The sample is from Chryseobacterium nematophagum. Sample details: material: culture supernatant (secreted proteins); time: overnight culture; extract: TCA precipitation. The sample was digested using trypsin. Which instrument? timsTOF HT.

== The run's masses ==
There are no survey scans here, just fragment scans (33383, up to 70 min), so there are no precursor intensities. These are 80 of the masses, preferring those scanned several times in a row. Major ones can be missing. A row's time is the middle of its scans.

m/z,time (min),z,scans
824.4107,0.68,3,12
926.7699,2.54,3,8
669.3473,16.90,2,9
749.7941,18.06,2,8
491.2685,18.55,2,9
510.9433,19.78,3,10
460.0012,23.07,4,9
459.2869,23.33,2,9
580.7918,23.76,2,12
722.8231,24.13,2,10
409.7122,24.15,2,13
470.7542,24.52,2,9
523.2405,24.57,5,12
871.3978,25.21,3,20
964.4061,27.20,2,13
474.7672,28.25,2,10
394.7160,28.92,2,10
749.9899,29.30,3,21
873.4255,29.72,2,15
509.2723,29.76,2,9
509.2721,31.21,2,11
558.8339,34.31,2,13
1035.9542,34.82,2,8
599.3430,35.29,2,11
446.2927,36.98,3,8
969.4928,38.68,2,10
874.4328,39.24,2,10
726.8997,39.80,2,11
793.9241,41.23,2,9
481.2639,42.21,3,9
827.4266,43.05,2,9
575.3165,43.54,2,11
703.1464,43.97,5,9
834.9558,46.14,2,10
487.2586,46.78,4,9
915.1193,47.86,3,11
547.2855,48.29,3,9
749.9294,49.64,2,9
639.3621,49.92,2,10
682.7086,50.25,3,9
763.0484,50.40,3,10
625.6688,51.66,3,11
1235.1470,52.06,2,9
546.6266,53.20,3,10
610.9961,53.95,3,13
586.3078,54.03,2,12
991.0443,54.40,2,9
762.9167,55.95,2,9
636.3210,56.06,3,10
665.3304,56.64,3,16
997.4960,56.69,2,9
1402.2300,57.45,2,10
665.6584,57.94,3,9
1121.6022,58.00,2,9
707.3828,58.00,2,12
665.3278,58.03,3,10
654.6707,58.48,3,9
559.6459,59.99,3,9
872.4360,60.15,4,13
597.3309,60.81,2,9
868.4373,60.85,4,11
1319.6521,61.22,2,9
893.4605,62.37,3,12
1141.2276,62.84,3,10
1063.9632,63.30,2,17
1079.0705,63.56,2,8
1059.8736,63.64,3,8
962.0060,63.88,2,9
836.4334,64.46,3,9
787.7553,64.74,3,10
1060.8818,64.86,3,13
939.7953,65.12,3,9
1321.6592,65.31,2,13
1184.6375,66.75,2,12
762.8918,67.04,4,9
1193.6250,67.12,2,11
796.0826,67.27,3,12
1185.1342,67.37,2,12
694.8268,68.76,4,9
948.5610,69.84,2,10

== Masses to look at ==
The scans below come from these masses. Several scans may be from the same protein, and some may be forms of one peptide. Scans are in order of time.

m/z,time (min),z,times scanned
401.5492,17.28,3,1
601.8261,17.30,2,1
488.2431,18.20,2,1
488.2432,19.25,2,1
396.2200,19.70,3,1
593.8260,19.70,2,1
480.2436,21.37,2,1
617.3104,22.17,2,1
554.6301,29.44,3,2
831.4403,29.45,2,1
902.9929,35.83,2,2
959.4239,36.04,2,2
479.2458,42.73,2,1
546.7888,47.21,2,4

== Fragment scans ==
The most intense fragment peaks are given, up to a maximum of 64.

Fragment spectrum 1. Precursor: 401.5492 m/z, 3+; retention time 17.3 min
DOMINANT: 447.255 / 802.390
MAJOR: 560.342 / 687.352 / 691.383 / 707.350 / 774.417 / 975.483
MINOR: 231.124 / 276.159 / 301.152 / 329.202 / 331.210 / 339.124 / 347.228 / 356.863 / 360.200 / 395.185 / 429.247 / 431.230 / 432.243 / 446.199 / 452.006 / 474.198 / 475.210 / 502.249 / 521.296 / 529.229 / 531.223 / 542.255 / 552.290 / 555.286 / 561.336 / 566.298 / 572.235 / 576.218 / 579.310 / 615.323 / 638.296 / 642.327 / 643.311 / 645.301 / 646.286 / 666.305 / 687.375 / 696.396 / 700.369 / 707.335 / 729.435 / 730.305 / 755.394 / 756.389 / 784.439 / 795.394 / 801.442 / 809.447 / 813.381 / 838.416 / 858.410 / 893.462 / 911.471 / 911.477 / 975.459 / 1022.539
Best match: VKHM[Oxidation]MISNVK
Reliability: 90%
Close rivals: VKHMM[Oxidation]ISNVK, 5%
Annotated peaks for the leading candidate: 447.255 = y4; 774.417 = y7-CH4SO; 691.383 = y6; 975.483 = y8; 560.342 = y5; 756.389 = b6; 838.416 = y7; 911.477 = y8-CH4SO; 579.310 = b5-CH4SO; 552.290 = y9(2+); 301.152 = int(SNV); 529.229 = int(HM[Oxidation]MI); 643.311 = b5; 429.247 = y4-H2O

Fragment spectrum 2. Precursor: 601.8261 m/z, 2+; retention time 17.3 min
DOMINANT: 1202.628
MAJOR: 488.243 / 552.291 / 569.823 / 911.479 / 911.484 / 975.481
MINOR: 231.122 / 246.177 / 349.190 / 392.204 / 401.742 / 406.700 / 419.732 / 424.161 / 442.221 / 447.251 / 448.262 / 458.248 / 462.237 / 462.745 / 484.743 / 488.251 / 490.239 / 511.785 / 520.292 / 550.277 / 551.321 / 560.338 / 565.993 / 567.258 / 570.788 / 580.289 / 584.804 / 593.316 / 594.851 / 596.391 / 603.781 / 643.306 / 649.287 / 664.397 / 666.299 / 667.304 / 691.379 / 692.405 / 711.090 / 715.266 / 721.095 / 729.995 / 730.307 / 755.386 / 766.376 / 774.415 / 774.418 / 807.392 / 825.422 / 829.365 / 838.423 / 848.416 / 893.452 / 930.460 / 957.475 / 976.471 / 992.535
Same neutral mass as scan 1, at another charge and at about the same time. Recurring here: that scan's b5, y4, y5, y6, y7, y8 and y9(2+).
Best match: VKHM[Oxidation]MISNVK
Reliability: 95%
Annotated peaks: 569.823 = prec-CH4SO(2+); 911.479 = y8-CH4SO; 488.243 = y8(2+); 975.481 = y8; 552.291 = y9(2+); 774.418 = y7-CH4SO; 957.475 = b8; 691.379 = y6; 838.423 = y7; 643.306 = b5; 520.292 = y9-CH4SO(2+); 560.338 = y5; 992.535 = b9-CH4SO; 447.251 = y4; 825.422 = b7-H2O; 593.316 = prec-NH3(2+); 246.177 = y2

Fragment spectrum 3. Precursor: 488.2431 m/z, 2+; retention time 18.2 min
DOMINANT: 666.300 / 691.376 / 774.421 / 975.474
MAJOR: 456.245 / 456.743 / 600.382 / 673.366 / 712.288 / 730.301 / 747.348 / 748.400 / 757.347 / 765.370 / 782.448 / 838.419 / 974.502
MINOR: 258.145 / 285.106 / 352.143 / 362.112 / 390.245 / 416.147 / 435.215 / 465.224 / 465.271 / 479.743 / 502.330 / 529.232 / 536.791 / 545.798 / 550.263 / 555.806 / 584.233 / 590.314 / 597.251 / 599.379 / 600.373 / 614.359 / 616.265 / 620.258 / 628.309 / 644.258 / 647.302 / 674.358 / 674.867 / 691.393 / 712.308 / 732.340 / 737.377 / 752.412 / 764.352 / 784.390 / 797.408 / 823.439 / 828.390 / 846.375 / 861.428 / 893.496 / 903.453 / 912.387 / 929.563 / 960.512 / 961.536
Compared with scan 1, the neutral mass is about 227.15 Da lighter. The peaks in common include that scan's y6 and y7. Moved by the same mass: that scan's b5 to 416.147 (b3 here), b6 to 529.232 (b4 here).
Best match: HM[Oxidation]MISNVK
Reliability: 98%
Annotated peaks: 774.421 = y7-CH4SO; 691.376 = y6; 730.301 = b6; 838.419 = y7; 712.288 = b6-H2O; 456.743 = prec-CH4SO(2+)+i; 673.366 = y6-H2O; 456.245 = prec-CH4SO(2+); 616.265 = b5; 529.232 = b4; 285.106 = b2; 416.147 = b3; 674.358 = y6-NH3

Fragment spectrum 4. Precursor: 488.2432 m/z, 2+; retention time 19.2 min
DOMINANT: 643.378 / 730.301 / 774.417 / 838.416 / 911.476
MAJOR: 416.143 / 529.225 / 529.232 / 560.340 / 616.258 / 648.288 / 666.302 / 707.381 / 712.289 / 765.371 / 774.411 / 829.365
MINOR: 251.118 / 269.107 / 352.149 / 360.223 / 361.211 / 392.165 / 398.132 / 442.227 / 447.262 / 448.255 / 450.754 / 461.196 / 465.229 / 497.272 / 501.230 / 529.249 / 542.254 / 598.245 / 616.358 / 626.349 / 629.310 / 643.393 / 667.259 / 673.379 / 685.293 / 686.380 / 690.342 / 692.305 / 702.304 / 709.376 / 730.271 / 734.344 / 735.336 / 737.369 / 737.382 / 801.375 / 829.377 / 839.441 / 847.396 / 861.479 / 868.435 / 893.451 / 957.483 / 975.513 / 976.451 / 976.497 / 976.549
Same precursor as scan 3. A modification may sit on another residue here, which would move the fragments between the two sites. The peaks in common include scan 3's b3, b4, b5, b6 and y7.
Best match: HMM[Oxidation]ISNVK
Reliability: 99%
Annotated peaks: 730.301 = b6; 643.378 = y6-CH4SO; 838.416 = y7; 774.417 = y7-CH4SO; 666.302 = b6-CH4SO; 707.381 = y6; 712.289 = b6-H2O; 560.340 = y5; 416.143 = b3; 765.371 = b7-CH4SO; 616.258 = b5; 529.225 = b4; 829.365 = b7; 598.245 = b5-H2O; 269.107 = b2; 801.375 = a7; 501.230 = a4; 447.262 = y4; 465.229 = b4-CH4SO; 702.304 = a6; 392.165 = int(MM[Oxidation]I); 398.132 = b3-H2O; 360.223 = y3; 690.342 = y6-NH3

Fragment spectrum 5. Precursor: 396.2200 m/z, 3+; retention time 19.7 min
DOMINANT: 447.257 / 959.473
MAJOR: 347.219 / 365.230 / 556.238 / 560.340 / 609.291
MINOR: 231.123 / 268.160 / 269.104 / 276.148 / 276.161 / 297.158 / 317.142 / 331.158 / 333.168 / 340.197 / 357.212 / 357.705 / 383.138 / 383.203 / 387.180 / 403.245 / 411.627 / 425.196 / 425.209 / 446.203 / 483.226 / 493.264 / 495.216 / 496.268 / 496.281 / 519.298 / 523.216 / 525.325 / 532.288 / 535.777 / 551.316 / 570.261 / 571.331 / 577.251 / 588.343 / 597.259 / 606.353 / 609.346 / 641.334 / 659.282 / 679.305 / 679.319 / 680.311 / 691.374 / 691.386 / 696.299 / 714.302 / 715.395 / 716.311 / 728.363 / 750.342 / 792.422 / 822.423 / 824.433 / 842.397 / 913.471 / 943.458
Against scan 1, this peptide measures about 15.99 Da lighter. Recurring here: that scan's y4, y5 and y6. Shifted by that mass: that scan's y7 to 822.423.
Best match: VKHMMISNVK
Reliability: 99%
Annotated peaks: 959.473 = y8; 447.257 = y4; 560.340 = y5; 347.219 = b3-H2O; 365.230 = b3; 609.291 = b5-H2O; 691.386 = y6; 822.423 = y7; 496.268 = b4; 535.777 = y9-NH3(2+)

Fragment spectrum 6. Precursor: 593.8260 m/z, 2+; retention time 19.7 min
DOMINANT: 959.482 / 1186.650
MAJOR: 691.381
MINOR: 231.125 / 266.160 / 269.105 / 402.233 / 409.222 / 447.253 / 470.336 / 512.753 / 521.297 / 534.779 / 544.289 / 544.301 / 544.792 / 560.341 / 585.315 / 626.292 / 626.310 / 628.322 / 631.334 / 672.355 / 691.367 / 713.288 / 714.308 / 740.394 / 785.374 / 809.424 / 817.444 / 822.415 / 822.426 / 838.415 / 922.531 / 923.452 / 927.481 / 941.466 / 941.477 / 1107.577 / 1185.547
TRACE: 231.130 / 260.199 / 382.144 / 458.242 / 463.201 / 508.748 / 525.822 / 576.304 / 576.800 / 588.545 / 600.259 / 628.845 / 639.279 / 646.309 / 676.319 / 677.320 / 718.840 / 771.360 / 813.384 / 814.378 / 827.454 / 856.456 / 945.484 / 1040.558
The same neutral mass as scan 5, in a different charge state and at about the same time. Shared peaks include scan 5's y4, y5, y6, y7 and y8.
Best match: VKHMMISNVK
Reliability: 99%
Annotated peaks: 959.482 = y8; 1186.650 = prec; 691.381 = y6; 822.426 = y7; 560.341 = y5; 740.394 = b6; 809.424 = b7-H2O; 585.315 = prec-NH3(2+); 447.253 = y4; 544.289 = y9(2+); 941.466 = b8; 923.452 = b8-H2O; 463.201 = int(MMIS); 1040.558 = b9

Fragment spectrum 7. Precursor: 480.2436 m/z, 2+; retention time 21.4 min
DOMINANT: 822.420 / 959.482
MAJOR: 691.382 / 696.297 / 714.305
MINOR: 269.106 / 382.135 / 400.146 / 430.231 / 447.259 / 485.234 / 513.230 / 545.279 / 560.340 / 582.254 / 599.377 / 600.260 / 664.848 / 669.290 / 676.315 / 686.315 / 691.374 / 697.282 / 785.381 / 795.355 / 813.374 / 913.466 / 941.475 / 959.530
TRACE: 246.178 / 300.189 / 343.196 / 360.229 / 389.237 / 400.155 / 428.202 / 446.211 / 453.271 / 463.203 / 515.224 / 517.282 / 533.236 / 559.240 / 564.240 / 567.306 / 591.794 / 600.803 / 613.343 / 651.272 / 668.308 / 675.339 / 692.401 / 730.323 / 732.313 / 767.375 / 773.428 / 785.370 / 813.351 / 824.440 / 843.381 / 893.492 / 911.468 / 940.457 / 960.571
Against scan 3, the neutral mass is about 16.00 Da lighter. Shared peaks include that scan's y6. Shifted by that mass: scan 3's b2 to 269.106, b3 to 400.146, b4 to 513.230, b5 to 600.260, b6 to 714.305.
Best match: HMMISNVK
Reliability: 99%
Annotated peaks: 959.482 = prec; 822.420 = y7; 691.382 = y6; 714.305 = b6; 696.297 = b6-H2O; 513.230 = b4; 600.260 = b5; 582.254 = b5-H2O; 400.146 = b3; 382.135 = b3-H2O; 560.340 = y5; 269.106 = b2; 686.315 = a6; 813.374 = b7; 447.259 = y4; 485.234 = a4; 785.381 = a7; 430.231 = y4-NH3; 697.282 = b6-NH3; 795.355 = b7-H2O; 463.203 = int(MMIS); 246.178 = y2; 343.196 = y3-NH3

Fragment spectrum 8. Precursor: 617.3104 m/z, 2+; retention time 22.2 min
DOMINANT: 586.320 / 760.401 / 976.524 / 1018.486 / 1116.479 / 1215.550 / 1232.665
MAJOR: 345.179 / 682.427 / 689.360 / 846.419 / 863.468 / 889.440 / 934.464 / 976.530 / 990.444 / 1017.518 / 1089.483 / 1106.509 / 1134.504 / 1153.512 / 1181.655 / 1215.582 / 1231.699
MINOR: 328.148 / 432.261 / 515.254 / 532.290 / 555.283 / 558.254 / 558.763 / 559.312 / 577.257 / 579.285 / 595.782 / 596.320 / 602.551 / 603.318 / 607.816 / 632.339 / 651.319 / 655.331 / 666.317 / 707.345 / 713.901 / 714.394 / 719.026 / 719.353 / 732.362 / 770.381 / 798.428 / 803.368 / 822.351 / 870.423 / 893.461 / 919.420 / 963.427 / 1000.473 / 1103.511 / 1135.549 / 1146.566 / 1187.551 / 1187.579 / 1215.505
Best match: SKEEAEQWVK
Reliability: 99%
Annotated peaks: 1018.486 = y8; 760.401 = y6; 889.440 = y7; 689.360 = y5; 345.179 = b3; 328.148 = b3-NH3; 432.261 = y3; 1000.473 = y8-H2O; 1146.566 = y9

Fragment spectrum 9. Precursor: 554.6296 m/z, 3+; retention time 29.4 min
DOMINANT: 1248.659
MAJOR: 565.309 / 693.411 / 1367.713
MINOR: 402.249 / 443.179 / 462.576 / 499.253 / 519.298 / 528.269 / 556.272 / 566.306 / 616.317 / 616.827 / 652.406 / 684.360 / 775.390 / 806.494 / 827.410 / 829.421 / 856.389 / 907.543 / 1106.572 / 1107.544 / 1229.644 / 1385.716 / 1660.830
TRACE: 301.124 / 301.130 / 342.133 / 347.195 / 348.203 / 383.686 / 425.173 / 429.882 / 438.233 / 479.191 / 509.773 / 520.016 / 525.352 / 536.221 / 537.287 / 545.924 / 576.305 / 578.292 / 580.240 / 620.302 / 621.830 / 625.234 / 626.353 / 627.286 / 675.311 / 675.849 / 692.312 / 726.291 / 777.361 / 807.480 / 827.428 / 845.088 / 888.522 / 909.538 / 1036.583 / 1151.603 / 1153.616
Best match: IYHPDETLKYNIR
Reliability: 99%
Annotated peaks: 1248.659 = y10; 565.309 = y4; 693.411 = y5; 1367.713 = y11-H2O; 1385.716 = y11; 684.360 = y11-H2O(2+); 856.389 = b7; 806.494 = y6; 616.317 = y10-NH3(2+); 402.249 = y3; 907.543 = y7; 519.298 = int(LKYN); 462.576 = y11(3+); 443.179 = int(PDET); 301.130 = int(YH); 1151.603 = y9; 479.191 = int(HPDE); 576.305 = y9(2+); 342.133 = int(PDE); 1036.583 = y8

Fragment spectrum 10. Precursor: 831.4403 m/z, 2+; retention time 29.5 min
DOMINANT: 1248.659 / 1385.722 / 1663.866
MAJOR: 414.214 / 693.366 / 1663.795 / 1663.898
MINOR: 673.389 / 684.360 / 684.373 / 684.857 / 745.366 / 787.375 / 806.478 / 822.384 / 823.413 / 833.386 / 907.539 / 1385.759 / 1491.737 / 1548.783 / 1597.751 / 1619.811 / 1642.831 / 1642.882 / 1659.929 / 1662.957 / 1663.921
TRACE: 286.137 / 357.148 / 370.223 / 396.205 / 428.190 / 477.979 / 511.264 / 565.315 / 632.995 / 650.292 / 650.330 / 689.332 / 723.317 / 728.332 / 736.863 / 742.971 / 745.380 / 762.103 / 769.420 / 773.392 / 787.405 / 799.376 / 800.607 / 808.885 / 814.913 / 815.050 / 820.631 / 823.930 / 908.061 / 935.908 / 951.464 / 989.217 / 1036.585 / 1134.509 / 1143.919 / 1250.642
Same neutral mass as scan 9, at another charge and at about the same time. Shared peaks include scan 9's y4, y7, y8, y10 and y11.
Best match: IYHPDETLKYNIR
Reliability: 99%
Annotated peaks: 1248.659 = y10; 1385.722 = y11; 414.214 = b3; 693.366 = y11(2+); 1548.783 = y12; 684.857 = y11-NH3(2+); 684.360 = y11-H2O(2+); 907.539 = y7; 565.315 = y4; 1036.585 = y8; 396.205 = b3-H2O; 511.264 = b4; 951.464 = b8-H2O

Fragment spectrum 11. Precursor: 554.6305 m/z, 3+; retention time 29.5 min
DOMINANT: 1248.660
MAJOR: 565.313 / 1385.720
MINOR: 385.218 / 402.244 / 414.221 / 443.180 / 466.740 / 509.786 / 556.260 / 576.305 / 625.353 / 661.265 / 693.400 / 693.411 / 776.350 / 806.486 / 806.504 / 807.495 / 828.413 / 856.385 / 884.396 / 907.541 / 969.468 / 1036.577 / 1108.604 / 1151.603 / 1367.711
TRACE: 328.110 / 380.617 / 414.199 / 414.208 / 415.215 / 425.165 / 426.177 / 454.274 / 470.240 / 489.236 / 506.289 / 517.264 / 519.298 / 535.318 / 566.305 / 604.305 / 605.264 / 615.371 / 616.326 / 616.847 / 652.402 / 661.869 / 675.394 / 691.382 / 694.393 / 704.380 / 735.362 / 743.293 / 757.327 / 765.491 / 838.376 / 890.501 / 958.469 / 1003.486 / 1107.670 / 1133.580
Same precursor as scan 9 and at about the same time. Recurring here: that scan's y5, y6, y7, y8, y9, y9(2+), y10 and y11.
Best match: IYHPDETLKYNIR
Reliability: 99%
Annotated peaks: 1248.660 = y10; 1385.720 = y11; 565.313 = y4; 1367.711 = y11-H2O; 693.400 = y5; 1151.603 = y9; 856.385 = b7; 402.244 = y3; 443.180 = int(PDET); 807.495 = y6+i; 806.486 = y6; 907.541 = y7; 576.305 = y9(2+); 969.468 = b8; 556.260 = int(PDETL); 385.218 = y3-NH3; 1036.577 = y8; 509.786 = y8-H2O(2+); 890.501 = y7-NH3; 616.326 = y10-NH3(2+); 838.376 = b7-H2O; 1133.580 = y9-H2O; 414.208 = b3; 454.274 = y7(2+)

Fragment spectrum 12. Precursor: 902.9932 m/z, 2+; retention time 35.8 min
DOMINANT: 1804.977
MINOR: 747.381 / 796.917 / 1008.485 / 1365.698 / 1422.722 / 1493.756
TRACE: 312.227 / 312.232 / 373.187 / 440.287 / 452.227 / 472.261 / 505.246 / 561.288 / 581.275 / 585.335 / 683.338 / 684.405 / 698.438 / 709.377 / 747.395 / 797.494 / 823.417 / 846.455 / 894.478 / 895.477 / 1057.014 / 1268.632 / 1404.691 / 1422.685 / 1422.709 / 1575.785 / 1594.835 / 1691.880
Best match: IVVAGPFIGQNKENYR
Reliability: 99%
Annotated peaks: 1804.977 = prec; 1493.756 = y13; 1365.698 = y11; 1008.485 = y8; 747.381 = y13(2+); 796.917 = y14(2+); 1691.880 = y15; 1422.709 = y12; 823.417 = y6; 373.187 = int(AGPF); 1404.691 = y12-H2O; 1268.632 = y10; 684.405 = b7; 846.455 = y15(2+); 1575.785 = y14-NH3; 440.287 = b5; 312.227 = b3; 452.227 = y3; 797.494 = b8; 683.338 = y11(2+); 561.288 = y9(2+); 581.275 = y4; 894.478 = prec-NH3(2+)

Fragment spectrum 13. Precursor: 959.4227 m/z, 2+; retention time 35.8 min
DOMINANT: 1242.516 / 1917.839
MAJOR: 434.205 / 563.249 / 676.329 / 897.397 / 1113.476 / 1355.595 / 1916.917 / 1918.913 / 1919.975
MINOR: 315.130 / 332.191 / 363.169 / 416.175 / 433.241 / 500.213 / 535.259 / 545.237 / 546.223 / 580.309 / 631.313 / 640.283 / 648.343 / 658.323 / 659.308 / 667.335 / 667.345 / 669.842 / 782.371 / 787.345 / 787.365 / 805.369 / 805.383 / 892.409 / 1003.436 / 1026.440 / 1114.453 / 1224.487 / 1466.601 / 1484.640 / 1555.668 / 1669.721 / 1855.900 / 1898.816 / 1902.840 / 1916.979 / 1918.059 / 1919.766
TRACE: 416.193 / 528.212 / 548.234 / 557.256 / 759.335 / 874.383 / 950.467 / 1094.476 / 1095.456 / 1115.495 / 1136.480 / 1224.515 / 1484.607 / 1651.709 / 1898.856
Best match: TFNAEIESEDDSFTNAK
Reliability: 99%
Annotated peaks: 1917.839 = prec; 1242.516 = y11; 563.249 = b5; 1355.595 = y12; 1113.476 = y10; 676.329 = b6; 434.205 = b4; 897.397 = y8; 1669.721 = y15; 545.237 = b5-H2O; 805.369 = b7; 1026.440 = y9; 659.308 = b6-NH3; 363.169 = b3; 546.223 = b5-NH3; 658.323 = b6-H2O; 433.241 = y4; 782.371 = y7; 332.191 = y3; 1484.640 = y13; 315.130 = int(NAE); 667.345 = y6; 787.365 = b7-H2O; 1003.436 = b9-H2O; 580.309 = y5; 1555.668 = y14; 892.409 = b8; 874.383 = b8-H2O; 1651.709 = y15-H2O; 416.193 = b4-H2O; 1095.456 = y10-H2O; 1224.515 = y11-H2O; 548.234 = y10-H2O(2+); 1136.480 = b10

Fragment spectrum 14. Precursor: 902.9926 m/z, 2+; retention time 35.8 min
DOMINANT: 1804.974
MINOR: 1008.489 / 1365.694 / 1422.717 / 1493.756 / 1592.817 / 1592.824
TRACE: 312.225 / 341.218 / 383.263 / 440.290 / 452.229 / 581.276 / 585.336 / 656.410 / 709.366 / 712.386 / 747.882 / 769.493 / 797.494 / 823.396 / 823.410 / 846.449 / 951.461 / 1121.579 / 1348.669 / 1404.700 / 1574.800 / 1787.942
The same precursor as scan 12 and at about the same time. Recurring here: scan 12's y3, y4, y6, y8, y11, y12, y13 and y15(2+).
Best match: IVVAGPFIGQNKENYR
Reliability: 99%
Annotated peaks: 1804.974 = prec; 1422.717 = y12; 1365.694 = y11; 1493.756 = y13; 1592.817 = y14; 1008.489 = y8; 1121.579 = y9; 312.225 = b3; 846.449 = y15(2+); 1348.669 = y11-NH3; 797.494 = b8; 581.276 = y4; 951.461 = y7; 709.366 = y5; 1404.700 = y12-H2O; 452.229 = y3; 383.263 = b4; 1574.800 = y14-H2O; 823.410 = y6; 440.290 = b5

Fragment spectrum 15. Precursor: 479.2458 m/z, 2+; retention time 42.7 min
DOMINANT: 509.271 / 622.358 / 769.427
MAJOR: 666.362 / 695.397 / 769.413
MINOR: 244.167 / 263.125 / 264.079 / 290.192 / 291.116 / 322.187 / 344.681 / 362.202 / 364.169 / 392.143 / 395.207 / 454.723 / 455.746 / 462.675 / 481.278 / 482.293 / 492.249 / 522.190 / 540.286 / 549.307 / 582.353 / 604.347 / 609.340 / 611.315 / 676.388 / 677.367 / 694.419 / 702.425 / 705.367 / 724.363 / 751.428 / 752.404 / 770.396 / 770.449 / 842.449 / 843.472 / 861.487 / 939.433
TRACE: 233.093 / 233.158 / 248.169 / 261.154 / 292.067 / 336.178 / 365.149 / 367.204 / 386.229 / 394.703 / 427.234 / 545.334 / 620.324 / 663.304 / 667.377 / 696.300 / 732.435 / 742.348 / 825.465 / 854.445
Best match: GMFIFNTK
Reliability: 98%
Annotated peaks: 622.358 = y5; 509.271 = y4; 769.427 = y6; 362.202 = y3; 604.347 = y5-H2O; 492.249 = y4-NH3; 751.428 = y6-H2O; 752.404 = y6-NH3

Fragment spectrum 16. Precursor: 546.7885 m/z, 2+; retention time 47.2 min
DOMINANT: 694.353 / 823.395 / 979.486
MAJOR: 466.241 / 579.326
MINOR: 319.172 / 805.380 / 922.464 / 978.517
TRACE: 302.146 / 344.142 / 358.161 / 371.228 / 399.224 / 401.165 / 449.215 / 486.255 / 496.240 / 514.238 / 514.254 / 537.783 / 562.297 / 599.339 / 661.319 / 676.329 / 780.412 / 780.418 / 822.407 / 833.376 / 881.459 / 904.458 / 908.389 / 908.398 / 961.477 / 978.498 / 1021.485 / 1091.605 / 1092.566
Best match: unidentified

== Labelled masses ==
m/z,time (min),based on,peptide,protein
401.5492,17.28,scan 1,VKHM[Oxidation]MISNVK (site uncertain),Polyisoprenoid-binding protein (A0A3M7LDJ6)
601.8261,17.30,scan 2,VKHM[Oxidation]MISNVK,Polyisoprenoid-binding protein (A0A3M7LDJ6)
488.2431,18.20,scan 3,HM[Oxidation]MISNVK,Polyisoprenoid-binding protein (A0A3M7LDJ6)
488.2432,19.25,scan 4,HMM[Oxidation]ISNVK,Polyisoprenoid-binding protein (A0A3M7LDJ6)
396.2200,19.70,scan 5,VKHMMISNVK,Polyisoprenoid-binding protein (A0A3M7LDJ6)
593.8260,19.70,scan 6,VKHMMISNVK,Polyisoprenoid-binding protein (A0A3M7LDJ6)
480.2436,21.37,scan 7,HMMISNVK,Polyisoprenoid-binding protein (A0A3M7LDJ6)
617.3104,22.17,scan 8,SKEEAEQWVK,YCII-related domain-containing protein (A0A3M7LGI5)
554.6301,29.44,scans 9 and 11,IYHPDETLKYNIR,Uncharacterized protein (A0A3M7LFL7)
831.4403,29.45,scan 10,IYHPDETLKYNIR,Uncharacterized protein (A0A3M7LFL7)
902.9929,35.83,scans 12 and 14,IVVAGPFIGQNKENYR,YCII-related domain-containing protein (A0A3M7LGI5)
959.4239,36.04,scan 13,TFNAEIESEDDSFTNAK,Polyisoprenoid-binding protein (A0A3M7LDJ6)
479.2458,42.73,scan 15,GMFIFNTK,YCII-related domain-containing protein (A0A3M7LGI5)
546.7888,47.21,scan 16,unassigned,-

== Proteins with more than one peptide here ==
- Scans 1, 2, 3, 4, 5, 6, 7 and 13: 3 peptides of Polyisoprenoid-binding protein (D1632_05000, A0A3M7LDJ6). These scans cover residues 18-27 and 32-48 of its 170 residues.
- Scans 8, 12, 14 and 15: 3 peptides of YCII-related domain-containing protein (D1632_03840, A0A3M7LGI5). These scans cover residues 62-95 of its 133 residues.